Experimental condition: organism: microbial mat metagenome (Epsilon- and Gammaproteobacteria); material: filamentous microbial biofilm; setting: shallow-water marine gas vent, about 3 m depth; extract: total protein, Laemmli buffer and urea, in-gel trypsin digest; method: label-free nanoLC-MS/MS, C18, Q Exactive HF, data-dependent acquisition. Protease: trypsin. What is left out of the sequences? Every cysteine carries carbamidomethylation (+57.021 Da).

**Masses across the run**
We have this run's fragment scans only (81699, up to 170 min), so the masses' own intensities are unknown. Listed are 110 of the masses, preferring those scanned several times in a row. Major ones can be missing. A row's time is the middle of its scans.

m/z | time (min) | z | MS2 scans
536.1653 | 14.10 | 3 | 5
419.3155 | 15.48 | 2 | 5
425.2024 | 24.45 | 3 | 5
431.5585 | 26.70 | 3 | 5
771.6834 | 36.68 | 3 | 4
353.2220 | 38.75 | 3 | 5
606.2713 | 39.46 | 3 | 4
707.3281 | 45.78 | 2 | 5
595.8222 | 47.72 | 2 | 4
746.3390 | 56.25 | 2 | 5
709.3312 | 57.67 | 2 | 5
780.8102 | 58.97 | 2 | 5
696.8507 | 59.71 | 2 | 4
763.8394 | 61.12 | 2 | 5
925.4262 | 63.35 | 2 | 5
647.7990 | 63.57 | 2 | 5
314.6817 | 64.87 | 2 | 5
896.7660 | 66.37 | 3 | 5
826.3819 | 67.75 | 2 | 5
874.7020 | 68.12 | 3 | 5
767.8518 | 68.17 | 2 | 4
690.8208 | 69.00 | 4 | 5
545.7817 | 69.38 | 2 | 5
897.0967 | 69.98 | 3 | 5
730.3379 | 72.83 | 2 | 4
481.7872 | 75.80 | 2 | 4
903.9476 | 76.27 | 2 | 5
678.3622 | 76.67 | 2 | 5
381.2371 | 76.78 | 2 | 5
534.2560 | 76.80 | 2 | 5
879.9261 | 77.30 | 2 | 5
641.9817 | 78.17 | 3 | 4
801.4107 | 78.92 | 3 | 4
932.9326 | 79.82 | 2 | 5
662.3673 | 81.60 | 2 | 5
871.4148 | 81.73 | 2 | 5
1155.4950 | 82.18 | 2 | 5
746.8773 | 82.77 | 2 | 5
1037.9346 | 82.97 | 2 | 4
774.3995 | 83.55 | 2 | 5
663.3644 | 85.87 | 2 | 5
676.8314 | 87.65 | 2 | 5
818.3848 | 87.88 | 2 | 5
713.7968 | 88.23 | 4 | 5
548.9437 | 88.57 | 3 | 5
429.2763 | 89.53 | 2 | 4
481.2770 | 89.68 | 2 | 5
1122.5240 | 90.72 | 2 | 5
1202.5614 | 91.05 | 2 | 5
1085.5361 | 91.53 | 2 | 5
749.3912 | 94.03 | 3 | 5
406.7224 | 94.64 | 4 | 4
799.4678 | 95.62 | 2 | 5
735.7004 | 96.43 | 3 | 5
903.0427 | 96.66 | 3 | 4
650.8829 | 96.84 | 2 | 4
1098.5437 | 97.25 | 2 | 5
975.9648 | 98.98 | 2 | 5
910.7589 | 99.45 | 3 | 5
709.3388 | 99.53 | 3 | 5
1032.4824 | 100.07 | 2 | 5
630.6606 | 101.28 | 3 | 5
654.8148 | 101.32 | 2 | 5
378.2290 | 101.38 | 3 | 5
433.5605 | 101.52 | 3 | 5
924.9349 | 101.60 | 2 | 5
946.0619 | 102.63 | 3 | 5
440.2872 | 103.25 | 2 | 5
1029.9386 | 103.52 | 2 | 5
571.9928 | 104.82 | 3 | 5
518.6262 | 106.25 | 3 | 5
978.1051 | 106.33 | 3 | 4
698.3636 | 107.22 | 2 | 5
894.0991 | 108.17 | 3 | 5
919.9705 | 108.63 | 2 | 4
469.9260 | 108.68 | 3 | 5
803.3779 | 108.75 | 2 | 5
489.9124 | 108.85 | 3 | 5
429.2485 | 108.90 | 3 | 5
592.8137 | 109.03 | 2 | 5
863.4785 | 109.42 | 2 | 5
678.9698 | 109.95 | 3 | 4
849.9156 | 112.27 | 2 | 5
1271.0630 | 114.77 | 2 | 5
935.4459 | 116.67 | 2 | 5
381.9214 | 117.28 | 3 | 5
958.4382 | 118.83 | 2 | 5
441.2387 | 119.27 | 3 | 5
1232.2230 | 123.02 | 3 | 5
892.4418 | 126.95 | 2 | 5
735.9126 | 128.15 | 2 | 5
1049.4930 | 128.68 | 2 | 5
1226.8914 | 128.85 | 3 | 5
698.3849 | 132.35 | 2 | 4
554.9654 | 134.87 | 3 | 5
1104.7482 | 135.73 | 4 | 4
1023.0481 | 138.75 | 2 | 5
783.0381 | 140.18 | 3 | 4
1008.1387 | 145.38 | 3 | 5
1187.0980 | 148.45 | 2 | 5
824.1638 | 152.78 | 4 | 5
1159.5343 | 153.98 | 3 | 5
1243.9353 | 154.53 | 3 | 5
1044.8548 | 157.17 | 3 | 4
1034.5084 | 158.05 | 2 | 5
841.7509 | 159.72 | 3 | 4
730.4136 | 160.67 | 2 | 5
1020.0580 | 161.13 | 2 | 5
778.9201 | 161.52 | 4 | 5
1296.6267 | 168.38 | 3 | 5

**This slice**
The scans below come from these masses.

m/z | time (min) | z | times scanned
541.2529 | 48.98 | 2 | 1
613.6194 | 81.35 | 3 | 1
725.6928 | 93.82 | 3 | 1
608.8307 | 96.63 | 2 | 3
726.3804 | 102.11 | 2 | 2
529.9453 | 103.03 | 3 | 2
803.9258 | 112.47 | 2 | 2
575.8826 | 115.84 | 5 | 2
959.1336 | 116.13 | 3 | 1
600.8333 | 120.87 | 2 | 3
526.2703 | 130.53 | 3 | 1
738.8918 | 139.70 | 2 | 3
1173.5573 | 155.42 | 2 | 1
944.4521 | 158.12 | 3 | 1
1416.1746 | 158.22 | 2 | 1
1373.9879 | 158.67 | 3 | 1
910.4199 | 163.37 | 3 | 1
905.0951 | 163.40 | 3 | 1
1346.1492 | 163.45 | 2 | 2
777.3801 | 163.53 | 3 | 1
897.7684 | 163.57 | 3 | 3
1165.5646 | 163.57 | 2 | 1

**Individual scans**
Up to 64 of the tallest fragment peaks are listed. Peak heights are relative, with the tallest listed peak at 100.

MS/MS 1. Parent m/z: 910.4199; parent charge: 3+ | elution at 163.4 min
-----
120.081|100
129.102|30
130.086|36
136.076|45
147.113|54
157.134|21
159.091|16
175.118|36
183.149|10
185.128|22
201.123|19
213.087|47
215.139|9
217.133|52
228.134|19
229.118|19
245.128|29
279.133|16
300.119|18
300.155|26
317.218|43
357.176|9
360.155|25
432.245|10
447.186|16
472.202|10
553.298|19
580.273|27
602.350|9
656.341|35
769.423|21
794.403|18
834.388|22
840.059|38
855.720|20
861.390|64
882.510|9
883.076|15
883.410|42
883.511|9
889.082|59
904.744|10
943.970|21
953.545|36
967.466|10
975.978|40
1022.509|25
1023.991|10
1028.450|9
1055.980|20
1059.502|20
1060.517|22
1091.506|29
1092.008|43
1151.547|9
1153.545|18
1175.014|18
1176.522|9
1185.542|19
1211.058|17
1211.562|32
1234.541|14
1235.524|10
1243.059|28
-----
Putative peptide: unknown

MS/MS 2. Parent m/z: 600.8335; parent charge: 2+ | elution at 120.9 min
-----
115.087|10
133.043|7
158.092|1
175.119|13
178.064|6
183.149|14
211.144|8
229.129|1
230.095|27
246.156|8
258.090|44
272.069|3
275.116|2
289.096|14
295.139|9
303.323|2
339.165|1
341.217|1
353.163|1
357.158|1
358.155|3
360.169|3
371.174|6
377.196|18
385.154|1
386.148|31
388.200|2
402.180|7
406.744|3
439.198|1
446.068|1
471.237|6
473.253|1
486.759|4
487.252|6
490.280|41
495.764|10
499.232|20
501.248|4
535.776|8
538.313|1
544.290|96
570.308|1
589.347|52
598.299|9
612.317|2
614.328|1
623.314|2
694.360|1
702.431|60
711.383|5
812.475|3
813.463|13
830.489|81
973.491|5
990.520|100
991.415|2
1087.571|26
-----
Putative peptide: IPCQLVLMAR (prob. 99%)
Assigned peaks:
-----
115.087|10 <?>
133.043|7 <Imm-C(cam)>
158.092|1 <y1-NH3>
175.119|13 <y1>
178.064|6 <?>
183.149|14 <a2>
211.144|8 <b2>
229.129|1 <y2-NH3>
230.095|27 <internal-PC-CO>
246.156|8 <y2>
258.090|44 <internal-PC>
272.069|3 <?>
275.116|2 <?>
289.096|14 <internal-CQ>
295.139|9 <?>
303.323|2 <?>
339.165|1 <?>
341.217|1 <internal-QLV>
353.163|1 <b3-H2O>
357.158|1 <?>
358.155|3 <?>
360.169|3 <y3-NH3>
371.174|6 <b3>
377.196|18 <y3>
385.154|1 <?>
386.148|31 <internal-PCQ>
388.200|2 <?>
402.180|7 <internal-CQL>
406.744|3 <?>
439.198|1 <?>
446.068|1 <?>
471.237|6 <a4>
473.253|1 <y4-NH3>
486.759|4 <?>
487.252|6 <y8-NH3 2+>
490.280|41 <y4>
495.764|10 <y8 2+>
499.232|20 <b4>
501.248|4 <internal-CQLV>
535.776|8 <y9-NH3 2+>
538.313|1 <?>
544.290|96 <y9 2+>
570.308|1 <?>
589.347|52 <y5>
598.299|9 <internal-PCQLV>
612.317|2 <b5>
614.328|1 <?>
623.314|2 <?>
694.360|1 <b6-NH3>
702.431|60 <y6>
711.383|5 <b6>
812.475|3 <?>
813.463|13 <y7-NH3>
830.489|81 <y7>
973.491|5 <y8-NH3>
990.520|100 <y8>
991.415|2 <?>
1087.571|26 <y9>
-----

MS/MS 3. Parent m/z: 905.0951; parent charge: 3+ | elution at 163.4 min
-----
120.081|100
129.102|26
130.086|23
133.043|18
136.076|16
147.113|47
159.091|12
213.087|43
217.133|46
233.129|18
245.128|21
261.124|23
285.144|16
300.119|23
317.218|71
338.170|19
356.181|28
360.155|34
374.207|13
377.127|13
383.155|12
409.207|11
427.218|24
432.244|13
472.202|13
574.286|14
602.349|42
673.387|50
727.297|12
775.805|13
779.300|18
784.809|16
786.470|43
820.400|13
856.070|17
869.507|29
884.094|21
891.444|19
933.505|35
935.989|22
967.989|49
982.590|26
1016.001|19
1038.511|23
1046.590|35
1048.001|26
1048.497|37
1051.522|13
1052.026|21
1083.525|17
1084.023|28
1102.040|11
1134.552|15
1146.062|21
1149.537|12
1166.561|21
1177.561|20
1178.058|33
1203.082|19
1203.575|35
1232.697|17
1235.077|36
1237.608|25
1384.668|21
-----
Putative peptide: no reliable match

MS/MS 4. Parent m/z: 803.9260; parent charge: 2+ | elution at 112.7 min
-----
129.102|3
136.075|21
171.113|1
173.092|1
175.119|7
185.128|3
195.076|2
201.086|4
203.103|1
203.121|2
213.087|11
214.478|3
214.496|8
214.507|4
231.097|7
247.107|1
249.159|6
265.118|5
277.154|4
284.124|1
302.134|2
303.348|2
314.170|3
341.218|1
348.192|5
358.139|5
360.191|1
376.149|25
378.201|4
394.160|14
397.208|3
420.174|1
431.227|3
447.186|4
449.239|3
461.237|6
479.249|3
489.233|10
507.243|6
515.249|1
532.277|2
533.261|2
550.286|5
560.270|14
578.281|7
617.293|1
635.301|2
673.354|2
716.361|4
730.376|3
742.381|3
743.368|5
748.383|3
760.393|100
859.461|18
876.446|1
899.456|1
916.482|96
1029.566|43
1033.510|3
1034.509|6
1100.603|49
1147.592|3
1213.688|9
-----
Putative peptide: no confident match

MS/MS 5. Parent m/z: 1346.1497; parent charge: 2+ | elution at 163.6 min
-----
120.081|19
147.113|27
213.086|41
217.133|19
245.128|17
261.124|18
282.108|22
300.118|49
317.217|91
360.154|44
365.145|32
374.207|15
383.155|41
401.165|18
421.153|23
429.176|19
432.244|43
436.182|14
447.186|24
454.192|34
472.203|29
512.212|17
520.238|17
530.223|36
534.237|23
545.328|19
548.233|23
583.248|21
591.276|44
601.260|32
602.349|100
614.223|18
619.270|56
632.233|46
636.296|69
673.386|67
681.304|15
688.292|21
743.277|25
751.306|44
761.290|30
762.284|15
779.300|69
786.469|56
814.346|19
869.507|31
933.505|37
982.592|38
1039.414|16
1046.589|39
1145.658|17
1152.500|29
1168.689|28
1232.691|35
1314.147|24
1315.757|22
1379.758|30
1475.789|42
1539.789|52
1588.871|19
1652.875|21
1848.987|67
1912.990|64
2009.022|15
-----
Putative peptide: FPDSTACPYLCFSVLM(ox)LAGLDGIK (prob. 99%)
Assigned peaks:
-----
120.081|19 <Imm-F>
147.113|27 <y1>
213.086|41 <internal-PD>
217.133|19 <a2>
245.128|17 <b2>
261.124|18 <internal-PY>
282.108|22 <internal-PDS-H2O>
300.118|49 <internal-PDS>
317.217|91 <y3>
360.154|44 <b3>
365.145|32 <?>
374.207|15 <internal-PYL>
383.155|41 <?>
401.165|18 <internal-PDST>
421.153|23 <internal-CPY>
429.176|19 <b4-H2O>
432.244|43 <y4>
436.182|14 <?>
447.186|24 <b4>
454.192|34 <?>
472.203|29 <internal-PDSTA>
512.212|17 <?>
520.238|17 <a5>
530.223|36 <b5-H2O>
534.237|23 <internal-CPYL>
545.328|19 <y5>
548.233|23 <b5>
583.248|21 <?>
591.276|44 <a6>
601.260|32 <b6-H2O>
602.349|100 <y6>
614.223|18 <?>
619.270|56 <b6>
632.233|46 <internal-PDSTAC>
636.296|69 <?>
673.386|67 <y7>
681.304|15 <internal-PYLCF>
688.292|21 <?>
743.277|25 <?>
751.306|44 <a7>
761.290|30 <b7-H2O>
762.284|15 <?>
779.300|69 <b7>
786.469|56 <y8>
814.346|19 <?>
869.507|31 <y9-CH4SO>
933.505|37 <y9>
982.592|38 <y10-CH4SO>
1039.414|16 <b9>
1046.589|39 <y10>
1145.658|17 <y11>
1152.500|29 <b10>
1168.689|28 <y12-CH4SO>
1232.691|35 <y12>
1314.147|24 <p-CH4SO 2+>
1315.757|22 <y13-CH4SO>
1379.758|30 <y13>
1475.789|42 <y14-CH4SO>
1539.789|52 <y14>
1588.871|19 <y15-CH4SO>
1652.875|21 <y15>
1848.987|67 <y17-CH4SO>
1912.990|64 <y17>
2009.022|15 <y18-CH4SO>
-----

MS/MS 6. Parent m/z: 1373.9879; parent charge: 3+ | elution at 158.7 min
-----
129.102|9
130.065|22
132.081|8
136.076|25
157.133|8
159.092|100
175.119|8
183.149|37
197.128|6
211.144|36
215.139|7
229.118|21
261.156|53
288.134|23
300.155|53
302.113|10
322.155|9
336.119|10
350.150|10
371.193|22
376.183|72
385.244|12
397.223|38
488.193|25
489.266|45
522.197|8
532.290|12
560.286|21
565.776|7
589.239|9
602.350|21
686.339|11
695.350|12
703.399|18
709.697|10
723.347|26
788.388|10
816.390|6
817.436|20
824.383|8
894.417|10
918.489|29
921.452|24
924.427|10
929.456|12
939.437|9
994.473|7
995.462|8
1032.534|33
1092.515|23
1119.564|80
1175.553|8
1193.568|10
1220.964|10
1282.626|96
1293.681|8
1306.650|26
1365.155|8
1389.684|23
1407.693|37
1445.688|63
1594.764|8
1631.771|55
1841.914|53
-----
Putative peptide: LDAIASN(deam)KDYTLTWWDYGYPIWYYSNTNTLIDGGK with an M+1 precursor (prob. 90%)
Assigned peaks:
-----
129.102|9 <y1-H2O>
130.065|22 <?>
132.081|8 <?>
136.076|25 <Imm-Y>
157.133|8 <?>
159.092|100 <Imm-W>
175.119|8 <?>
183.149|37 <internal-PI-CO>
197.128|6 <internal-TL-H2O>
211.144|36 <internal-PI>
215.139|7 <internal-TL>
229.118|21 <b2>
261.156|53 <y3>
288.134|23 <internal-TW>
300.155|53 <b3>
302.113|10 <internal-WD>
322.155|9 <internal-WY-CO>
336.119|10 <internal-DYG>
350.150|10 <internal-WY>
371.193|22 <internal-DAIA>
376.183|72 <y4>
385.244|12 <?>
397.223|38 <internal-PIW>
488.193|25 <internal-WWD>
489.266|45 <y5>
522.197|8 <internal-WDYG>
532.290|12 <?>
560.286|21 <y11 2+>
565.776|7 <?>
589.239|9 <internal-TWWD>
602.350|21 <y6>
686.339|11 <b7>
695.350|12 <b13-H2O 2+>
703.399|18 <y7>
709.697|10 <?>
723.347|26 <y13 2+>
788.388|10 <b14-H2O 2+>
816.390|6 <y14 2+>
817.436|20 <y8>
824.383|8 <?>
894.417|10 <?>
918.489|29 <y9>
921.452|24 <y16 2+>
924.427|10 <?>
929.456|12 <b9>
939.437|9 <b16-NH3 2+>
994.473|7 <y17-NH3 2+>
995.462|8 <?>
1032.534|33 <y10>
1092.515|23 <b10>
1119.564|80 <y11>
1175.553|8 <b11-H2O>
1193.568|10 <b11>
1220.964|10 <?>
1282.626|96 <y12>
1293.681|8 <?>
1306.650|26 <b12>
1365.155|8 <?>
1389.684|23 <b13-H2O>
1407.693|37 <b13>
1445.688|63 <y13>
1594.764|8 <?>
1631.771|55 <y14>
1841.914|53 <y16>
-----

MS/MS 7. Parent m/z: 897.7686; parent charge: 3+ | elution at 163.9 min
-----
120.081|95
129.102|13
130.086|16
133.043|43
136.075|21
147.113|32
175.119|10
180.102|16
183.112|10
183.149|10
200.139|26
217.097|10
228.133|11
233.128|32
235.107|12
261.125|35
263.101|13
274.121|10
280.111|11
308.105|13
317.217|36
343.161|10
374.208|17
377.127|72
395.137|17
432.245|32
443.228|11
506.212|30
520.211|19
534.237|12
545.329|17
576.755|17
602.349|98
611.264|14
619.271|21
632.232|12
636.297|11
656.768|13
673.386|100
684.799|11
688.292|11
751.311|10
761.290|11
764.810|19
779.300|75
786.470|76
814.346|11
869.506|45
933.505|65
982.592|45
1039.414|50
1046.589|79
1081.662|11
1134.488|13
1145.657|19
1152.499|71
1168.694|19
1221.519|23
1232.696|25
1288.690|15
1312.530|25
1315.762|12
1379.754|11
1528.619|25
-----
The same neutral mass as scan 5, at another charge and at about the same time. Recurring here: that scan's y6, y7, y8, y9, y10, y11, y12 and y13.
Putative peptide: FPDSTACPYLCFSVLM(ox)LAGLDGIK (prob. 95%)
Assigned peaks:
-----
120.081|95 <Imm-F>
129.102|13 <y1-H2O>
130.086|16 <y1-NH3>
133.043|43 <Imm-C(cam)>
136.075|21 <Imm-Y>
147.113|32 <y1>
175.119|10 <?>
180.102|16 <?>
183.112|10 <?>
183.149|10 <?>
200.139|26 <?>
217.097|10 <internal-FS-H2O>
228.133|11 <?>
233.128|32 <?>
235.107|12 <internal-FS>
261.125|35 <internal-LM(ox)>
263.101|13 <?>
274.121|10 <internal-LC>
280.111|11 <internal-CF-CO>
308.105|13 <internal-CF>
317.217|36 <y3>
343.161|10 <internal-GLDG>
374.208|17 <internal-PYL>
377.127|72 <internal-CFS-H2O>
395.137|17 <internal-CFS>
432.245|32 <y4>
443.228|11 <?>
506.212|30 <?>
520.211|19 <?>
534.237|12 <internal-CPYL>
545.329|17 <y5>
576.755|17 <?>
602.349|98 <y6>
611.264|14 <?>
619.271|21 <b6>
632.232|12 <internal-PDSTAC>
636.297|11 <?>
656.768|13 <?>
673.386|100 <y7>
684.799|11 <?>
688.292|11 <?>
751.311|10 <a7>
761.290|11 <b7-H2O>
764.810|19 <?>
779.300|75 <b7>
786.470|76 <y8>
814.346|11 <?>
869.506|45 <y9-CH4SO>
933.505|65 <y9>
982.592|45 <y10-CH4SO>
1039.414|50 <b9>
1046.589|79 <y10>
1081.662|11 <y11-CH4SO>
1134.488|13 <b10-H2O>
1145.657|19 <y11>
1152.499|71 <b10>
1168.694|19 <y12-CH4SO>
1221.519|23 <?>
1232.696|25 <y12>
1288.690|15 <?>
1312.530|25 <b11>
1315.762|12 <y13-CH4SO>
1379.754|11 <y13>
1528.619|25 <b13-H2O>
-----

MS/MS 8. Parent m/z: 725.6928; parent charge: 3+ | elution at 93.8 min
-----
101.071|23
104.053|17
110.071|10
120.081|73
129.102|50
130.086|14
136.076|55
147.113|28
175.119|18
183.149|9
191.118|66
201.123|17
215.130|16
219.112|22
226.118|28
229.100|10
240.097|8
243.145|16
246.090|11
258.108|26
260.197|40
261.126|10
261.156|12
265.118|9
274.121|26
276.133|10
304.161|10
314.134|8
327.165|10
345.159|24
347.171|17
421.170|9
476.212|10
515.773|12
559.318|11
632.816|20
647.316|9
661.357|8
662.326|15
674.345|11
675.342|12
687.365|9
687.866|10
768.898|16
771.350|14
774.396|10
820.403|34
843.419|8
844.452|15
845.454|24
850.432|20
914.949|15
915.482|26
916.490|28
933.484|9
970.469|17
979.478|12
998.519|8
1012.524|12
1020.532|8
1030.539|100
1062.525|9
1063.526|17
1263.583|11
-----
Putative peptide: AFQEYYTNKPLGSATEDLK (prob. 99%)
Assigned peaks:
-----
101.071|23 <Imm-Q>
104.053|17 <?>
110.071|10 <?>
120.081|73 <Imm-F>
129.102|50 <y1-H2O>
130.086|14 <y1-NH3>
136.076|55 <Imm-Y>
147.113|28 <y1>
175.119|18 <?>
183.149|9 <?>
191.118|66 <a2>
201.123|17 <?>
215.130|16 <?>
219.112|22 <b2>
226.118|28 <?>
229.100|10 <?>
240.097|8 <internal-QE-H2O>
243.145|16 <internal-NK>
246.090|11 <?>
258.108|26 <internal-QE>
260.197|40 <y2>
261.126|10 <?>
261.156|12 <?>
265.118|9 <internal-YT>
274.121|26 <?>
276.133|10 <internal-FQ>
304.161|10 <?>
314.134|8 <?>
327.165|10 <?>
345.159|24 <?>
347.171|17 <b3>
421.170|9 <internal-QEY>
476.212|10 <b4>
515.773|12 <y10 2+>
559.318|11 <?>
632.816|20 <?>
647.316|9 <?>
661.357|8 <?>
662.326|15 <?>
674.345|11 <?>
675.342|12 <?>
687.365|9 <y13 2+>
687.866|10 <y13 2+ isotope>
768.898|16 <y14 2+>
771.350|14 <?>
774.396|10 <?>
820.403|34 <y8>
843.419|8 <?>
844.452|15 <?>
845.454|24 <?>
850.432|20 <y15 2+>
914.949|15 <y16 2+>
915.482|26 <y9-H2O>
916.490|28 <y9-H2O isotope>
933.484|9 <y9>
970.469|17 <y17-NH3 2+>
979.478|12 <?>
998.519|8 <?>
1012.524|12 <y10-H2O>
1020.532|8 <?>
1030.539|100 <y10>
1062.525|9 <?>
1063.526|17 <?>
1263.583|11 <?>
-----

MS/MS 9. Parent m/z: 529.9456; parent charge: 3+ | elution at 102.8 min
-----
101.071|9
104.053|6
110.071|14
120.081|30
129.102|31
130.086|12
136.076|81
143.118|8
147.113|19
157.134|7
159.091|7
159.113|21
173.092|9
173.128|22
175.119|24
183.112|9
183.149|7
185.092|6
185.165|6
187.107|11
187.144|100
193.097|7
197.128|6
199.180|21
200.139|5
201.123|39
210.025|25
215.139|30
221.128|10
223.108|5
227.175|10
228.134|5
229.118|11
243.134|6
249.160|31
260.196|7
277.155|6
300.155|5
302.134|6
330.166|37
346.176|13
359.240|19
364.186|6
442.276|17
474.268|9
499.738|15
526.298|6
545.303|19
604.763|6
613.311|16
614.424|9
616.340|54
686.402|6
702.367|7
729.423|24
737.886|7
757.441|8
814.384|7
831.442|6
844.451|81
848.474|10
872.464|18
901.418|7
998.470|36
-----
Putative peptide: IYSIIPSSNPMTHK (prob. 99%)
Assigned peaks:
-----
101.071|9 <?>
104.053|6 <Imm-M>
110.071|14 <Imm-H>
120.081|30 <?>
129.102|31 <y1-H2O>
130.086|12 <y1-NH3>
136.076|81 <Imm-Y>
143.118|8 <?>
147.113|19 <y1>
157.134|7 <?>
159.091|7 <?>
159.113|21 <?>
173.092|9 <?>
173.128|22 <?>
175.119|24 <?>
183.112|9 <?>
183.149|7 <?>
185.092|6 <?>
185.165|6 <?>
187.107|11 <?>
187.144|100 <?>
193.097|7 <?>
197.128|6 <?>
199.180|21 <?>
200.139|5 <?>
201.123|39 <?>
210.025|25 <?>
215.139|30 <?>
221.128|10 <?>
223.108|5 <?>
227.175|10 <?>
228.134|5 <?>
229.118|11 <?>
243.134|6 <?>
249.160|31 <a2>
260.196|7 <?>
277.155|6 <b2>
300.155|5 <?>
302.134|6 <?>
330.166|37 <?>
346.176|13 <b3-H2O>
359.240|19 <?>
364.186|6 <b3>
442.276|17 <?>
474.268|9 <?>
499.738|15 <y9 2+>
526.298|6 <?>
545.303|19 <?>
604.763|6 <?>
613.311|16 <y5>
614.424|9 <?>
616.340|54 <?>
686.402|6 <?>
702.367|7 <?>
729.423|24 <?>
737.886|7 <?>
757.441|8 <?>
814.384|7 <y7>
831.442|6 <?>
844.451|81 <?>
848.474|10 <?>
872.464|18 <?>
901.418|7 <y8>
998.470|36 <y9>
-----

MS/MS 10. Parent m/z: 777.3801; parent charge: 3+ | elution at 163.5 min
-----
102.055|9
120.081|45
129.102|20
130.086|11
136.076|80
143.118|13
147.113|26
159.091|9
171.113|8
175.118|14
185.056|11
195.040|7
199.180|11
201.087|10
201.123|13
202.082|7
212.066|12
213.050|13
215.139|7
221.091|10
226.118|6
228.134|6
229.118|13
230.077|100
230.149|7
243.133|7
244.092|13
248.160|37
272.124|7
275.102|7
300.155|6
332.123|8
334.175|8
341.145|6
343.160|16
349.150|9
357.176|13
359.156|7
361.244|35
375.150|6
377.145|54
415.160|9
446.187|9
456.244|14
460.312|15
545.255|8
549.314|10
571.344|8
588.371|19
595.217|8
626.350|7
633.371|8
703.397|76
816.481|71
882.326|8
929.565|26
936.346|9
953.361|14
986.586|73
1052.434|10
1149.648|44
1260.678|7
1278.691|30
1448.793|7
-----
Putative peptide: DNFMSSAEAVEYGLIDQVLTK (prob. 99%)
Assigned peaks:
-----
102.055|9 <Imm-E>
120.081|45 <Imm-F>
129.102|20 <y1-H2O>
130.086|11 <y1-NH3>
136.076|80 <Imm-Y>
143.118|13 <internal-AV-CO>
147.113|26 <y1>
159.091|9 <?>
171.113|8 <internal-AV>
175.118|14 <?>
185.056|11 <?>
195.040|7 <?>
199.180|11 <?>
201.087|10 <internal-AE>
201.123|13 <internal-VE-CO>
202.082|7 <a2>
212.066|12 <b2-H2O>
213.050|13 <b2-NH3>
215.139|7 <internal-LT>
221.091|10 <internal-YG>
226.118|6 <?>
228.134|6 <internal-QV>
229.118|13 <internal-VE>
230.077|100 <b2>
230.149|7 <y2-H2O>
243.133|7 <?>
244.092|13 <internal-DQ>
248.160|37 <y2>
272.124|7 <internal-AEA>
275.102|7 <?>
300.155|6 <internal-EAV>
332.123|8 <?>
334.175|8 <internal-YGL>
341.145|6 <?>
343.160|16 <internal-DQV>
349.150|9 <a3>
357.176|13 <internal-IDQ>
359.156|7 <internal-SAEA>
361.244|35 <y3>
375.150|6 <internal-SSAE>
377.145|54 <b3>
415.160|9 <?>
446.187|9 <?>
456.244|14 <internal-IDQV>
460.312|15 <y4>
545.255|8 <?>
549.314|10 <?>
571.344|8 <y5-NH3>
588.371|19 <y5>
595.217|8 <b5>
626.350|7 <?>
633.371|8 <?>
703.397|76 <y6>
816.481|71 <y7>
882.326|8 <b8>
929.565|26 <y8>
936.346|9 <b9-NH3>
953.361|14 <b9>
986.586|73 <y9>
1052.434|10 <b10>
1149.648|44 <y10>
1260.678|7 <y11-H2O>
1278.691|30 <y11>
1448.793|7 <y13>
-----

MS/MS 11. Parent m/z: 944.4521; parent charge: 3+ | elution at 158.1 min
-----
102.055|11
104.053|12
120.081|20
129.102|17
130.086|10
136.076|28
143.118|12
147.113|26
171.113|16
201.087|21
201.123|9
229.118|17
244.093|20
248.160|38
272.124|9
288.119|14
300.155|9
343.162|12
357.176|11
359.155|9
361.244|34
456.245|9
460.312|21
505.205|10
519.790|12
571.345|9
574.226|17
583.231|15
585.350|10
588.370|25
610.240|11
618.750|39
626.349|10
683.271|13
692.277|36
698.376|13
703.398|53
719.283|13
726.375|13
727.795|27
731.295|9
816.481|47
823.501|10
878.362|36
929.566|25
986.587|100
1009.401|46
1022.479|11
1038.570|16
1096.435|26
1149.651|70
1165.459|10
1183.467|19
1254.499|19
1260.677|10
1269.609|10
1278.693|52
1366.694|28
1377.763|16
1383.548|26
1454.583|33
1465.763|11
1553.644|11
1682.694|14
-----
Compared with scan 10, the neutral mass is about 501.22 Da heavier. Recurring here: scan 10's y4, y5, y6, y7, y8, y9, y10 and y11. Moved by the same mass: scan 10's b2 to 731.30 (b6 here), b3 to 878.36 (b7 here), b5 to 1096.44 (b9 here), b8 to 1383.55 (b12 here), b9 to 1454.58 (b13 here).
Putative peptide: DTERDNFMSSAEAVEYGLIDQVLTK (prob. 99%)
Assigned peaks:
-----
102.055|11 <Imm-E>
104.053|12 <Imm-M>
120.081|20 <Imm-F>
129.102|17 <y1-H2O>
130.086|10 <y1-NH3>
136.076|28 <Imm-Y>
143.118|12 <internal-AV-CO>
147.113|26 <y1>
171.113|16 <internal-AV>
201.087|21 <internal-AE>
201.123|9 <internal-VE-CO>
229.118|17 <internal-VE>
244.093|20 <internal-DQ>
248.160|38 <y2>
272.124|9 <internal-AEA>
288.119|14 <internal-SAE>
300.155|9 <internal-EAV>
343.162|12 <internal-DQV>
357.176|11 <internal-IDQ>
359.155|9 <internal-SAEA>
361.244|34 <y3>
456.245|9 <internal-IDQV>
460.312|21 <y4>
505.205|10 <b8 2+>
519.790|12 <?>
571.345|9 <y5-NH3>
574.226|17 <?>
583.231|15 <b10-H2O 2+>
585.350|10 <?>
588.370|25 <y5>
610.240|11 <?>
618.750|39 <b11-H2O 2+>
626.349|10 <?>
683.271|13 <b12-H2O 2+>
692.277|36 <b12 2+>
698.376|13 <?>
703.398|53 <y6>
719.283|13 <b13-NH3 2+>
726.375|13 <?>
727.795|27 <b13 2+>
731.295|9 <b6>
816.481|47 <y7>
823.501|10 <?>
878.362|36 <b7>
929.566|25 <y8>
986.587|100 <y9>
1009.401|46 <b8>
1022.479|11 <?>
1038.570|16 <?>
1096.435|26 <b9>
1149.651|70 <y10>
1165.459|10 <b10-H2O>
1183.467|19 <b10>
1254.499|19 <b11>
1260.677|10 <y11-H2O>
1269.609|10 <?>
1278.693|52 <y11>
1366.694|28 <?>
1377.763|16 <y12>
1383.548|26 <b12>
1454.583|33 <b13>
1465.763|11 <?>
1553.644|11 <b14>
1682.694|14 <b15>
-----

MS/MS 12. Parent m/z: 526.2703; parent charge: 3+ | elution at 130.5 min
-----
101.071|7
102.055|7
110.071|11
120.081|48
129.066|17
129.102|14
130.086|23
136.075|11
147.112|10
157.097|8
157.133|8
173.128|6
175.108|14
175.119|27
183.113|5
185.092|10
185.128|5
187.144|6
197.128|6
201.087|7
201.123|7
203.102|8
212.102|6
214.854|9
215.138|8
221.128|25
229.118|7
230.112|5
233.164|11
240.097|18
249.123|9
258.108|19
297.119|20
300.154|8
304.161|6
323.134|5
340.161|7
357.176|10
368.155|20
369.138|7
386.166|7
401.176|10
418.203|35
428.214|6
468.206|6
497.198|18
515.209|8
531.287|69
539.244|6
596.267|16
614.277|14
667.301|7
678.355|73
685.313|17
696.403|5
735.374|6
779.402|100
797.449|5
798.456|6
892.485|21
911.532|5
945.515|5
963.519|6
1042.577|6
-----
Putative peptide: EQGAEVAITFLNER (prob. 99%)
Assigned peaks:
-----
101.071|7 <Imm-Q>
102.055|7 <a1>
110.071|11 <?>
120.081|48 <Imm-F>
129.066|17 <internal-GA>
129.102|14 <?>
130.086|23 <?>
136.075|11 <?>
147.112|10 <?>
157.097|8 <?>
157.133|8 <internal-AI-CO>
173.128|6 <?>
175.108|14 <?>
175.119|27 <y1>
183.113|5 <?>
185.092|10 <?>
185.128|5 <internal-AI>
187.144|6 <internal-IT-CO>
197.128|6 <internal-IT-H2O>
201.087|7 <internal-AE>
201.123|7 <internal-EV-CO>
203.102|8 <?>
212.102|6 <?>
214.854|9 <?>
215.138|8 <internal-IT>
221.128|25 <internal-TF-CO>
229.118|7 <internal-EV>
230.112|5 <a2>
233.164|11 <?>
240.097|18 <b2-H2O>
249.123|9 <internal-TF>
258.108|19 <b2>
297.119|20 <b3-H2O>
300.154|8 <internal-AEV>
304.161|6 <y2>
323.134|5 <?>
340.161|7 <?>
357.176|10 <internal-LNE>
368.155|20 <b4-H2O>
369.138|7 <b4-NH3>
386.166|7 <b4>
401.176|10 <y3-NH3>
418.203|35 <y3>
428.214|6 <?>
468.206|6 <?>
497.198|18 <b5-H2O>
515.209|8 <b5>
531.287|69 <y4>
539.244|6 <?>
596.267|16 <b6-H2O>
614.277|14 <b6>
667.301|7 <b7-H2O>
678.355|73 <y5>
685.313|17 <b7>
696.403|5 <?>
735.374|6 <?>
779.402|100 <y6>
797.449|5 <?>
798.456|6 <?>
892.485|21 <y7>
911.532|5 <?>
945.515|5 <y8-H2O>
963.519|6 <y8>
1042.577|6 <?>
-----

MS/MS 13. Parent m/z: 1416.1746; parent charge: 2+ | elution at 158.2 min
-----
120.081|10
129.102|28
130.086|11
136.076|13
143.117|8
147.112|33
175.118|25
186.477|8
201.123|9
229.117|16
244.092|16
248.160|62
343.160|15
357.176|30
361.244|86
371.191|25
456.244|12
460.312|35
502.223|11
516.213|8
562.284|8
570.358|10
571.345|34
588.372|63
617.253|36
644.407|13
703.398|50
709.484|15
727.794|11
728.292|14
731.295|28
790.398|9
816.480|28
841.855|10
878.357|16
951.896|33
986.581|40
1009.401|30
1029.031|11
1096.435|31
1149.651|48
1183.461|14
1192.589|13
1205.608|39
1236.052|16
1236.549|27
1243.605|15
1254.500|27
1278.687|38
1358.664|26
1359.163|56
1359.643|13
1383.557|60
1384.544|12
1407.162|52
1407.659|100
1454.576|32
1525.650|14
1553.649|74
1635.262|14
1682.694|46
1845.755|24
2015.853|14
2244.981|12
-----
The same neutral mass as scan 11, in a different charge state and at about the same time. The peaks in common include scan 11's y3, y4, y5, y6, y7, y9, y10 and y11.
Putative peptide: DTERDNFMSSAEAVEYGLIDQVLTK (prob. 99%)
Assigned peaks:
-----
120.081|10 <Imm-F>
129.102|28 <y1-H2O>
130.086|11 <y1-NH3>
136.076|13 <Imm-Y>
143.117|8 <?>
147.112|33 <y1>
175.118|25 <?>
186.477|8 <?>
201.123|9 <internal-VE-CO>
229.117|16 <internal-VE>
244.092|16 <internal-DQ>
248.160|62 <y2>
343.160|15 <internal-DQV>
357.176|30 <internal-IDQ>
361.244|86 <y3>
371.191|25 <internal-AEAV>
456.244|12 <internal-IDQV>
460.312|35 <y4>
502.223|11 <b4>
516.213|8 <?>
562.284|8 <?>
570.358|10 <y5-H2O>
571.345|34 <y5-NH3>
588.372|63 <y5>
617.253|36 <b5>
644.407|13 <?>
703.398|50 <y6>
709.484|15 <?>
727.794|11 <b13 2+>
728.292|14 <b13 2+ isotope>
731.295|28 <b6>
790.398|9 <?>
816.480|28 <y7>
841.855|10 <b15 2+>
878.357|16 <b7>
951.896|33 <b17 2+>
986.581|40 <y9>
1009.401|30 <b8>
1029.031|11 <?>
1096.435|31 <b9>
1149.651|48 <y10>
1183.461|14 <b10>
1192.589|13 <?>
1205.608|39 <?>
1236.052|16 <b22 2+>
1236.549|27 <b22 2+ isotope>
1243.605|15 <y22 2+>
1254.500|27 <b11>
1278.687|38 <y11>
1358.664|26 <y24 2+>
1359.163|56 <y24 2+ isotope>
1359.643|13 <?>
1383.557|60 <b12>
1384.544|12 <?>
1407.162|52 <p-H2O 2+>
1407.659|100 <p-NH3 2+>
1454.576|32 <b13>
1525.650|14 <a14>
1553.649|74 <b14>
1635.262|14 <?>
1682.694|46 <b15>
1845.755|24 <b16>
2015.853|14 <b18>
2244.981|12 <?>
-----

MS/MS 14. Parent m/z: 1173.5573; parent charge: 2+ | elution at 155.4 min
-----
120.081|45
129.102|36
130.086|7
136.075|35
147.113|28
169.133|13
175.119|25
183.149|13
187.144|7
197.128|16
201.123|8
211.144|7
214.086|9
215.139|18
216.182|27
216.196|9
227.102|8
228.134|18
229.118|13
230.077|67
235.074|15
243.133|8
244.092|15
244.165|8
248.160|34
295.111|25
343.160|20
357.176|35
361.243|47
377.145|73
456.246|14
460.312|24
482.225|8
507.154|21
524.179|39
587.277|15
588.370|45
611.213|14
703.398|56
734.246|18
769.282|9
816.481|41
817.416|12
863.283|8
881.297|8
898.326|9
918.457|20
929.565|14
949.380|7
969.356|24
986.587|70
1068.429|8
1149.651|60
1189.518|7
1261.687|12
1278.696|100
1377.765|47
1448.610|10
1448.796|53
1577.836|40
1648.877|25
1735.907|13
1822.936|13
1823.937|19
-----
Compared with scan 10, the neutral mass is about 15.98 Da heavier. Shared peaks include scan 10's y5, y6, y7, y8, y9, y10, y11 and y13. Shifted by that mass: scan 10's b5 to 611.21, b8 to 898.33, b9 to 969.36, b10 to 1068.43.
Putative peptide: DNFM(ox)SSAEAVEYGLIDQVLTK (prob. 99%)
Assigned peaks:
-----
120.081|45 <Imm-F>
129.102|36 <y1-H2O>
130.086|7 <y1-NH3>
136.075|35 <Imm-Y>
147.113|28 <y1>
169.133|13 <?>
175.119|25 <?>
183.149|13 <?>
187.144|7 <internal-LT-CO>
197.128|16 <internal-LT-H2O>
201.123|8 <internal-VE-CO>
211.144|7 <?>
214.086|9 <?>
215.139|18 <internal-LT>
216.182|27 <?>
216.196|9 <?>
227.102|8 <?>
228.134|18 <internal-QV>
229.118|13 <internal-VE>
230.077|67 <b2>
235.074|15 <internal-M(ox)S>
243.133|8 <?>
244.092|15 <internal-DQ>
244.165|8 <?>
248.160|34 <y2>
295.111|25 <internal-FM(ox)>
343.160|20 <internal-DQV>
357.176|35 <internal-IDQ>
361.243|47 <y3>
377.145|73 <b3>
456.246|14 <internal-IDQV>
460.312|24 <y4>
482.225|8 <?>
507.154|21 <b4-NH3>
524.179|39 <b4>
587.277|15 <?>
588.370|45 <y5>
611.213|14 <b5>
703.398|56 <y6>
734.246|18 <?>
769.282|9 <b7>
816.481|41 <y7>
817.416|12 <?>
863.283|8 <?>
881.297|8 <b8-NH3>
898.326|9 <b8>
918.457|20 <?>
929.565|14 <y8>
949.380|7 <?>
969.356|24 <b9>
986.587|70 <y9>
1068.429|8 <b10>
1149.651|60 <y10>
1189.518|7 <?>
1261.687|12 <?>
1278.696|100 <y11>
1377.765|47 <y12>
1448.610|10 <?>
1448.796|53 <y13>
1577.836|40 <y14>
1648.877|25 <y15>
1735.907|13 <y16>
1822.936|13 <y17>
1823.937|19 <y17 isotope>
-----

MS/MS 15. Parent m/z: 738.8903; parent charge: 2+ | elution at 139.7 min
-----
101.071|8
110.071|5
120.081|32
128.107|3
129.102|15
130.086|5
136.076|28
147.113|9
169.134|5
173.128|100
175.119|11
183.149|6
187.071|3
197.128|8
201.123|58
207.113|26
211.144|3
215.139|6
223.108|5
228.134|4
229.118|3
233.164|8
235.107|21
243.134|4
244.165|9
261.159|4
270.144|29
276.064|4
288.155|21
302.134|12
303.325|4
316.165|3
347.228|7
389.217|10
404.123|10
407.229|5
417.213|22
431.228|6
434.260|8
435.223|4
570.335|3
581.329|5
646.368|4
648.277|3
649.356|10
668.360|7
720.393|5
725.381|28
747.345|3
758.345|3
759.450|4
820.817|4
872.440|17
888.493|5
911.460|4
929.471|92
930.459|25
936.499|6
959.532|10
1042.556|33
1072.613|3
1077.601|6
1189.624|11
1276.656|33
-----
Putative peptide: TVSFIGFGSFSTVK (prob. 99%)
Assigned peaks:
-----
101.071|8 <?>
110.071|5 <?>
120.081|32 <Imm-F>
128.107|3 <?>
129.102|15 <y1-H2O>
130.086|5 <y1-NH3>
136.076|28 <?>
147.113|9 <y1>
169.134|5 <?>
173.128|100 <a2>
175.119|11 <?>
183.149|6 <?>
187.071|3 <?>
197.128|8 <?>
201.123|58 <b2>
207.113|26 <internal-SF-CO>
211.144|3 <?>
215.139|6 <?>
223.108|5 <?>
228.134|4 <?>
229.118|3 <?>
233.164|8 <internal-FI-CO>
235.107|21 <internal-SF>
243.134|4 <?>
244.165|9 <?>
261.159|4 <internal-FI>
270.144|29 <b3-H2O>
276.064|4 <?>
288.155|21 <b3>
302.134|12 <?>
303.325|4 <?>
316.165|3 <?>
347.228|7 <y3>
389.217|10 <?>
404.123|10 <?>
407.229|5 <a4>
417.213|22 <b4-H2O>
431.228|6 <?>
434.260|8 <y4>
435.223|4 <b4>
570.335|3 <?>
581.329|5 <y5>
646.368|4 <?>
648.277|3 <?>
649.356|10 <?>
668.360|7 <y6>
720.393|5 <?>
725.381|28 <y7>
747.345|3 <?>
758.345|3 <?>
759.450|4 <?>
820.817|4 <?>
872.440|17 <?>
888.493|5 <?>
911.460|4 <y9-H2O>
929.471|92 <y9>
930.459|25 <?>
936.499|6 <?>
959.532|10 <?>
1042.556|33 <y10>
1072.613|3 <?>
1077.601|6 <?>
1189.624|11 <y11>
1276.656|33 <y12>
-----

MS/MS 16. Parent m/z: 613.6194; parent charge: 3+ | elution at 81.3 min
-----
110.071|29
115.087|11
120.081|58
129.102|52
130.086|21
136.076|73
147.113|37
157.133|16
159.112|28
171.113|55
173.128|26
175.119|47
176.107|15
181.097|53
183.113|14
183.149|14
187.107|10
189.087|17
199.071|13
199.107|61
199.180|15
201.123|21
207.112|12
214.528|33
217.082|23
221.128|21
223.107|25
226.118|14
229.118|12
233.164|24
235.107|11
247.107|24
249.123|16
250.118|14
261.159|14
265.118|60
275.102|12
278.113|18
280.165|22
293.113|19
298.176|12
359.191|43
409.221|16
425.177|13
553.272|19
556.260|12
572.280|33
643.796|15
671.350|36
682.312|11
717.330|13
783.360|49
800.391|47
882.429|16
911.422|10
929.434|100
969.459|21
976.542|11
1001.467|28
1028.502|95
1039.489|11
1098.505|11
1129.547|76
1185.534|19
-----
Putative peptide: EYIFTSESVTEGHPDK (prob. 99%)
Assigned peaks:
-----
110.071|29 <Imm-H>
115.087|11 <?>
120.081|58 <Imm-F>
129.102|52 <y1-H2O>
130.086|21 <y1-NH3>
136.076|73 <Imm-Y>
147.113|37 <y1>
157.133|16 <?>
159.112|28 <?>
171.113|55 <?>
173.128|26 <?>
175.119|47 <?>
176.107|15 <?>
181.097|53 <?>
183.113|14 <?>
183.149|14 <?>
187.107|10 <?>
189.087|17 <?>
199.071|13 <?>
199.107|61 <?>
199.180|15 <?>
201.123|21 <?>
207.112|12 <?>
214.528|33 <?>
217.082|23 <?>
221.128|21 <?>
223.107|25 <?>
226.118|14 <?>
229.118|12 <?>
233.164|24 <?>
235.107|11 <?>
247.107|24 <?>
249.123|16 <?>
250.118|14 <?>
261.159|14 <?>
265.118|60 <a2>
275.102|12 <b2-H2O>
278.113|18 <?>
280.165|22 <?>
293.113|19 <b2>
298.176|12 <?>
359.191|43 <y3>
409.221|16 <?>
425.177|13 <internal-TEGH>
553.272|19 <?>
556.260|12 <?>
572.280|33 <?>
643.796|15 <y12 2+>
671.350|36 <?>
682.312|11 <y6>
717.330|13 <y13 2+>
783.360|49 <y7>
800.391|47 <?>
882.429|16 <y8>
911.422|10 <?>
929.434|100 <?>
969.459|21 <y9>
976.542|11 <?>
1001.467|28 <?>
1028.502|95 <?>
1039.489|11 <?>
1098.505|11 <y10>
1129.547|76 <?>
1185.534|19 <y11>
-----

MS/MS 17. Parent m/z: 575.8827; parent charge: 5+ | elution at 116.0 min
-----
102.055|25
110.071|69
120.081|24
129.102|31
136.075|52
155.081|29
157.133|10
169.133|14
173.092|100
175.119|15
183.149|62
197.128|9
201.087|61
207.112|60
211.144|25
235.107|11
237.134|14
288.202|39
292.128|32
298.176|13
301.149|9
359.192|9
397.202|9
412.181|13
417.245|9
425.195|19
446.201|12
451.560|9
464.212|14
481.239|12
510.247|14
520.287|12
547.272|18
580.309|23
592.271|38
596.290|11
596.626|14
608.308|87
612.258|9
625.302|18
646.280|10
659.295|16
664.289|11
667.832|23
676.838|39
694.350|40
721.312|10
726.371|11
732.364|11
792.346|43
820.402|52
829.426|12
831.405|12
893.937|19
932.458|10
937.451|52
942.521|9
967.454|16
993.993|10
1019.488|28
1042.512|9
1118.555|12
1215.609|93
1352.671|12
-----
Putative peptide: AEGENYKPLSFGMVHPVSTHNYELR (prob. 99%)
Assigned peaks:
-----
102.055|25 <Imm-E>
110.071|69 <Imm-H>
120.081|24 <Imm-F>
129.102|31 <?>
136.075|52 <Imm-Y>
155.081|29 <?>
157.133|10 <?>
169.133|14 <internal-PV-CO>
173.092|100 <a2>
175.119|15 <y1>
183.149|62 <internal-PL-CO>
197.128|9 <internal-PV>
201.087|61 <b2>
207.112|60 <internal-SF-CO>
211.144|25 <internal-PL>
235.107|11 <internal-SF>
237.134|14 <internal-VH>
288.202|39 <y2>
292.128|32 <internal-SFG>
298.176|13 <internal-PLS>
301.149|9 <?>
359.192|9 <?>
397.202|9 <?>
412.181|13 <?>
417.245|9 <y3>
425.195|19 <internal-GMVH>
446.201|12 <?>
451.560|9 <y11 3+>
464.212|14 <?>
481.239|12 <?>
510.247|14 <y8 2+>
520.287|12 <?>
547.272|18 <y14 3+>
580.309|23 <y4>
592.271|38 <?>
596.290|11 <y15 3+>
596.626|14 <y15 3+ isotope>
608.308|87 <y10 2+>
612.258|9 <?>
625.302|18 <y16 3+>
646.280|10 <?>
659.295|16 <?>
664.289|11 <?>
667.832|23 <y11-H2O 2+>
676.838|39 <y11 2+>
694.350|40 <y5>
721.312|10 <?>
726.371|11 <y12 2+>
732.364|11 <?>
792.346|43 <b7>
820.402|52 <y14 2+>
829.426|12 <?>
831.405|12 <y6>
893.937|19 <y15 2+>
932.458|10 <y7>
937.451|52 <y16 2+>
942.521|9 <?>
967.454|16 <?>
993.993|10 <y17 2+>
1019.488|28 <y8>
1042.512|9 <y18 2+>
1118.555|12 <y9>
1215.609|93 <y10>
1352.671|12 <y11>
-----

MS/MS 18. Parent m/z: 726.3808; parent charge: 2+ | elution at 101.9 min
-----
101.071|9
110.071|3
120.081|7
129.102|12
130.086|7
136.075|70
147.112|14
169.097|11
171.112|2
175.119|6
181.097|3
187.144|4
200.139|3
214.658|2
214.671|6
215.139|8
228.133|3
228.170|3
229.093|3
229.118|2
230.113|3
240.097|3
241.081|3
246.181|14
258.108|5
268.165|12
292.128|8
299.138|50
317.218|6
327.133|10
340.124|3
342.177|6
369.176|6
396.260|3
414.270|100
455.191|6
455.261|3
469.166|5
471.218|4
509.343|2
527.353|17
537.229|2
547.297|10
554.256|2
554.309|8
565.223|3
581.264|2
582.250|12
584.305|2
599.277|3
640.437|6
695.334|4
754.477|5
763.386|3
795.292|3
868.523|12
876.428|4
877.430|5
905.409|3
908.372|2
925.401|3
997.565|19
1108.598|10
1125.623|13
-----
Putative peptide: YYQENNLLPAVK (prob. 99%)
Assigned peaks:
-----
101.071|9 <Imm-Q>
110.071|3 <?>
120.081|7 <?>
129.102|12 <y1-H2O>
130.086|7 <y1-NH3>
136.075|70 <Imm-Y>
147.112|14 <y1>
169.097|11 <internal-PA>
171.112|2 <internal-AV>
175.119|6 <?>
181.097|3 <?>
187.144|4 <?>
200.139|3 <internal-NL-CO>
214.658|2 <?>
214.671|6 <?>
215.139|8 <?>
228.133|3 <internal-NL>
228.170|3 <y2-H2O>
229.093|3 <internal-NN>
229.118|2 <?>
230.113|3 <internal-QE-CO>
240.097|3 <internal-QE-H2O>
241.081|3 <?>
246.181|14 <y2>
258.108|5 <internal-QE>
268.165|12 <internal-PAV>
292.128|8 <internal-YQ>
299.138|50 <a2>
317.218|6 <y3>
327.133|10 <b2>
340.124|3 <?>
342.177|6 <internal-NNL>
369.176|6 <?>
396.260|3 <y4-H2O>
414.270|100 <y4>
455.191|6 <b3>
455.261|3 <internal-NNLL>
469.166|5 <?>
471.218|4 <internal-ENNL>
509.343|2 <?>
527.353|17 <y5>
537.229|2 <?>
547.297|10 <?>
554.256|2 <?>
554.309|8 <y10-H2O 2+>
565.223|3 <?>
581.264|2 <?>
582.250|12 <?>
584.305|2 <?>
599.277|3 <?>
640.437|6 <y6>
695.334|4 <?>
754.477|5 <y7>
763.386|3 <?>
795.292|3 <b6-NH3>
868.523|12 <y8>
876.428|4 <?>
877.430|5 <?>
905.409|3 <?>
908.372|2 <b7-NH3>
925.401|3 <b7>
997.565|19 <y9>
1108.598|10 <y10-NH3>
1125.623|13 <y10>
-----

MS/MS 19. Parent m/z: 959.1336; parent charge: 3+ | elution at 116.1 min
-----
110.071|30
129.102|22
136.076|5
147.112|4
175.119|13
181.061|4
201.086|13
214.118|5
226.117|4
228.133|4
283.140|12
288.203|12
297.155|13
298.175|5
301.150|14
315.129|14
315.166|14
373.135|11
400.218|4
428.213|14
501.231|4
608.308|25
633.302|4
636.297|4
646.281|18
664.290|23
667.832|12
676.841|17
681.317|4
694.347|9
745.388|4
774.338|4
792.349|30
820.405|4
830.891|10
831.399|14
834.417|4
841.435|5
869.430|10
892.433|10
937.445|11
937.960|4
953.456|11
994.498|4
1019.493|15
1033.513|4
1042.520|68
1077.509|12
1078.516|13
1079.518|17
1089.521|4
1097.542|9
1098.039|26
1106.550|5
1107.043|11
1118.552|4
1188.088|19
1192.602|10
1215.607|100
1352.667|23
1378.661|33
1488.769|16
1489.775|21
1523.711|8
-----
Same neutral mass as scan 17, in a different charge state and at about the same time. Recurring here: that scan's y9, y10, y10 2+, y11, y11 2+, y14 2+, y16 2+ and y18 2+.
Putative peptide: AEGENYKPLSFGMVHPVSTHNYELR (prob. 99%)
Assigned peaks:
-----
110.071|30 <Imm-H>
129.102|22 <?>
136.076|5 <Imm-Y>
147.112|4 <?>
175.119|13 <y1>
181.061|4 <?>
201.086|13 <b2>
214.118|5 <?>
226.117|4 <?>
228.133|4 <?>
283.140|12 <?>
288.203|12 <y2>
297.155|13 <?>
298.175|5 <internal-PLS>
301.150|14 <?>
315.129|14 <?>
315.166|14 <?>
373.135|11 <?>
400.218|4 <y3-NH3>
428.213|14 <?>
501.231|4 <?>
608.308|25 <y10 2+>
633.302|4 <internal-PLSFGM>
636.297|4 <?>
646.281|18 <?>
664.290|23 <?>
667.832|12 <y11-H2O 2+>
676.841|17 <y11 2+>
681.317|4 <?>
694.347|9 <y5>
745.388|4 <?>
774.338|4 <b7-H2O>
792.349|30 <b7>
820.405|4 <y14 2+>
830.891|10 <b15 2+>
831.399|14 <y6>
834.417|4 <?>
841.435|5 <?>
869.430|10 <?>
892.433|10 <y23 3+>
937.445|11 <y16 2+>
937.960|4 <?>
953.456|11 <p-NH3 3+>
994.498|4 <?>
1019.493|15 <y8>
1033.513|4 <y18-H2O 2+>
1042.520|68 <y18 2+>
1077.509|12 <?>
1078.516|13 <?>
1079.518|17 <?>
1089.521|4 <b10>
1097.542|9 <?>
1098.039|26 <y19-NH3 2+>
1106.550|5 <y19 2+>
1107.043|11 <y19 2+ isotope>
1118.552|4 <y9>
1188.088|19 <y20 2+>
1192.602|10 <?>
1215.607|100 <y10>
1352.667|23 <y11>
1378.661|33 <?>
1488.769|16 <?>
1489.775|21 <?>
1523.711|8 <b14>
-----

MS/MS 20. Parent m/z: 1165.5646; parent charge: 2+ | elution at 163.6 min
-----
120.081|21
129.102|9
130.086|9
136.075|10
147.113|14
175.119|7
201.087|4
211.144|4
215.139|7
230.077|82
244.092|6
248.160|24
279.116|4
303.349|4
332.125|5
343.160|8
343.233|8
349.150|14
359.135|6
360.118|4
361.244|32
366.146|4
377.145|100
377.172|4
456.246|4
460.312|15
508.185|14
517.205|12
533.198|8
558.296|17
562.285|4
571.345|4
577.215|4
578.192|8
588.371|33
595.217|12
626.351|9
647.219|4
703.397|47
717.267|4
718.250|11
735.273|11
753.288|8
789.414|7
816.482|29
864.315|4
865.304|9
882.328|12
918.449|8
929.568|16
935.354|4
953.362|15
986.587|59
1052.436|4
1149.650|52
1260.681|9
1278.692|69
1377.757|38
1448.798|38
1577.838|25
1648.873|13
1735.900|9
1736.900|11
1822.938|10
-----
The same neutral mass as scan 10, at another charge and at about the same time. Shared peaks include that scan's y5, y6, y7, y8, y9, y10, y11 and y13.
Putative peptide: DNFMSSAEAVEYGLIDQVLTK (prob. 99%)
Assigned peaks:
-----
120.081|21 <Imm-F>
129.102|9 <y1-H2O>
130.086|9 <y1-NH3>
136.075|10 <Imm-Y>
147.113|14 <y1>
175.119|7 <?>
201.087|4 <internal-AE>
211.144|4 <?>
215.139|7 <internal-LT>
230.077|82 <b2>
244.092|6 <internal-DQ>
248.160|24 <y2>
279.116|4 <internal-FM>
303.349|4 <?>
332.125|5 <?>
343.160|8 <internal-DQV>
343.233|8 <y3-H2O>
349.150|14 <a3>
359.135|6 <b3-H2O>
360.118|4 <b3-NH3>
361.244|32 <y3>
366.146|4 <internal-FMS>
377.145|100 <b3>
377.172|4 <?>
456.246|4 <internal-IDQV>
460.312|15 <y4>
508.185|14 <b4>
517.205|12 <?>
533.198|8 <?>
558.296|17 <?>
562.285|4 <?>
571.345|4 <y5-NH3>
577.215|4 <?>
578.192|8 <b5-NH3>
588.371|33 <y5>
595.217|12 <b5>
626.351|9 <?>
647.219|4 <?>
703.397|47 <y6>
717.267|4 <?>
718.250|11 <?>
735.273|11 <b7-H2O>
753.288|8 <b7>
789.414|7 <?>
816.482|29 <y7>
864.315|4 <b8-H2O>
865.304|9 <b8-NH3>
882.328|12 <b8>
918.449|8 <?>
929.568|16 <y8>
935.354|4 <b9-H2O>
953.362|15 <b9>
986.587|59 <y9>
1052.436|4 <b10>
1149.650|52 <y10>
1260.681|9 <y11-H2O>
1278.692|69 <y11>
1377.757|38 <y12>
1448.798|38 <y13>
1577.838|25 <y14>
1648.873|13 <y15>
1735.900|9 <y16>
1736.900|11 <y16 isotope>
1822.938|10 <y17>
-----

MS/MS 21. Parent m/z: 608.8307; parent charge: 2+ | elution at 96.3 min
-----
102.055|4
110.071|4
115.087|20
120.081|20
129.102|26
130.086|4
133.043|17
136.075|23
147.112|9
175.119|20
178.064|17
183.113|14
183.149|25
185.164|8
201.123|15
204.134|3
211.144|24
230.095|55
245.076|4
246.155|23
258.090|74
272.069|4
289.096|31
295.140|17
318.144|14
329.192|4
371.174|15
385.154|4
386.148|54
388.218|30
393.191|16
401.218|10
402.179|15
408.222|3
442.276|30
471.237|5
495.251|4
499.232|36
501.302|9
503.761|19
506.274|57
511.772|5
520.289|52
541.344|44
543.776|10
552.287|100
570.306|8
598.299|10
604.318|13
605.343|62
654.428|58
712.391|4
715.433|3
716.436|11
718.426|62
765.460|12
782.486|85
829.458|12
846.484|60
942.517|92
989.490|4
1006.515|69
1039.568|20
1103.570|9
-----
Relative to scan 2, this peptide measures about 15.99 Da heavier. The peaks in common include that scan's b2, b3, b4, y1 and y2. Shifted by that mass: that scan's y3 to 393.19, y4 to 506.27, y5 to 605.34, y6 to 718.43, y7 to 846.48.
Putative peptide: IPCQLVLM(ox)AR (prob. 99%)
Assigned peaks:
-----
102.055|4 <?>
110.071|4 <?>
115.087|20 <?>
120.081|20 <?>
129.102|26 <?>
130.086|4 <?>
133.043|17 <Imm-C(cam)>
136.075|23 <?>
147.112|9 <?>
175.119|20 <y1>
178.064|17 <?>
183.113|14 <?>
183.149|25 <a2>
185.164|8 <?>
201.123|15 <?>
204.134|3 <?>
211.144|24 <b2>
230.095|55 <?>
245.076|4 <?>
246.155|23 <y2>
258.090|74 <?>
272.069|4 <?>
289.096|31 <?>
295.140|17 <?>
318.144|14 <?>
329.192|4 <y3-CH4SO>
371.174|15 <b3>
385.154|4 <?>
386.148|54 <internal-PCQ>
388.218|30 <?>
393.191|16 <y3>
401.218|10 <?>
402.179|15 <internal-CQL>
408.222|3 <?>
442.276|30 <y4-CH4SO>
471.237|5 <a4>
495.251|4 <y8-NH3 2+>
499.232|36 <b4>
501.302|9 <?>
503.761|19 <y8 2+>
506.274|57 <y4>
511.772|5 <?>
520.289|52 <y9-CH4SO 2+>
541.344|44 <y5-CH4SO>
543.776|10 <y9-NH3 2+>
552.287|100 <y9 2+>
570.306|8 <?>
598.299|10 <internal-PCQLV>
604.318|13 <?>
605.343|62 <y5>
654.428|58 <y6-CH4SO>
712.391|4 <?>
715.433|3 <?>
716.436|11 <?>
718.426|62 <y6>
765.460|12 <?>
782.486|85 <y7-CH4SO>
829.458|12 <y7-NH3>
846.484|60 <y7>
942.517|92 <y8-CH4SO>
989.490|4 <y8-NH3>
1006.515|69 <y8>
1039.568|20 <y9-CH4SO>
1103.570|9 <y9>
-----

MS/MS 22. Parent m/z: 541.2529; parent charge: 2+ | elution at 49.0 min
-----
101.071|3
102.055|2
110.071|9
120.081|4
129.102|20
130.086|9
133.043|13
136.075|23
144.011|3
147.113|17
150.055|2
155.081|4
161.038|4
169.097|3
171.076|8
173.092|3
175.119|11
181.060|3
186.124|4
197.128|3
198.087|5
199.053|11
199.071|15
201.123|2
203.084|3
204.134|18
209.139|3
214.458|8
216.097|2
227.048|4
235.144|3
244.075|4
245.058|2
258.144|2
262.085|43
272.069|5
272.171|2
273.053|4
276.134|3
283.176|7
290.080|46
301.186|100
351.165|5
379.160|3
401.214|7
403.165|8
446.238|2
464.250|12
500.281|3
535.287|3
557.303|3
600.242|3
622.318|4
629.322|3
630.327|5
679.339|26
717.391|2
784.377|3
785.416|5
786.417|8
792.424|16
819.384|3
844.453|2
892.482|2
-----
Putative peptide: CEIGSAYPGK (prob. 99%)
Assigned peaks:
-----
101.071|3 <?>
102.055|2 <Imm-E>
110.071|9 <?>
120.081|4 <?>
129.102|20 <y1-H2O>
130.086|9 <y1-NH3>
133.043|13 <a1>
136.075|23 <Imm-Y>
144.011|3 <?>
147.113|17 <y1>
150.055|2 <?>
155.081|4 <internal-PG>
161.038|4 <?>
169.097|3 <?>
171.076|8 <?>
173.092|3 <?>
175.119|11 <?>
181.060|3 <?>
186.124|4 <y2-H2O>
197.128|3 <?>
198.087|5 <internal-GSA-H2O>
199.053|11 <?>
199.071|15 <?>
201.123|2 <?>
203.084|3 <?>
204.134|18 <y2>
209.139|3 <?>
214.458|8 <?>
216.097|2 <internal-GSA>
227.048|4 <?>
235.144|3 <?>
244.075|4 <?>
245.058|2 <?>
258.144|2 <internal-IGS>
262.085|43 <a2>
272.069|5 <b2-H2O>
272.171|2 <?>
273.053|4 <?>
276.134|3 <?>
283.176|7 <y3-H2O>
290.080|46 <b2>
301.186|100 <y3>
351.165|5 <?>
379.160|3 <internal-GSAY>
401.214|7 <?>
403.165|8 <b3>
446.238|2 <y4-H2O>
464.250|12 <y4>
500.281|3 <?>
535.287|3 <y5>
557.303|3 <?>
600.242|3 <b6-H2O>
622.318|4 <y6>
629.322|3 <?>
630.327|5 <?>
679.339|26 <y7>
717.391|2 <?>
784.377|3 <?>
785.416|5 <?>
786.417|8 <?>
792.424|16 <y8>
819.384|3 <?>
844.453|2 <?>
892.482|2 <?>
-----

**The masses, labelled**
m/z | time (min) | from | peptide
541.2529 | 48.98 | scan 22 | CEIGSAYPGK
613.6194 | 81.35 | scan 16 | EYIFTSESVTEGHPDK
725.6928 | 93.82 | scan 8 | AFQEYYTNKPLGSATEDLK
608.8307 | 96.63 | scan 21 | IPCQLVLM(ox)AR
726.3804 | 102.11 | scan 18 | YYQENNLLPAVK
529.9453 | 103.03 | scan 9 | IYSIIPSSNPMTHK
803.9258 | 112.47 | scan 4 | no label
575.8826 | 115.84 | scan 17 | AEGENYKPLSFGMVHPVSTHNYELR
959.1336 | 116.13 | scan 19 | AEGENYKPLSFGMVHPVSTHNYELR
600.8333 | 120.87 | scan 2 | IPCQLVLMAR
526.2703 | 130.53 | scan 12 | EQGAEVAITFLNER
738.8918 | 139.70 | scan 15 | TVSFIGFGSFSTVK
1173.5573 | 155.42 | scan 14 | DNFM(ox)SSAEAVEYGLIDQVLTK
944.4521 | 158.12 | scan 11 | DTERDNFMSSAEAVEYGLIDQVLTK
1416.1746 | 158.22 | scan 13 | DTERDNFMSSAEAVEYGLIDQVLTK
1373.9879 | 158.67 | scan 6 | LDAIASN(deam)KDYTLTWWDYGYPIWYYSNTNTLIDGGK with an M+1 precursor
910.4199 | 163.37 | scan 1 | no label
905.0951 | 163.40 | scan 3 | no label
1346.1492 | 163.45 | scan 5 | FPDSTACPYLCFSVLM(ox)LAGLDGIK
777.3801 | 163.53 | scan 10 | DNFMSSAEAVEYGLIDQVLTK
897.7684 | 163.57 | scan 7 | FPDSTACPYLCFSVLM(ox)LAGLDGIK
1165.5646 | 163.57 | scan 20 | DNFMSSAEAVEYGLIDQVLTK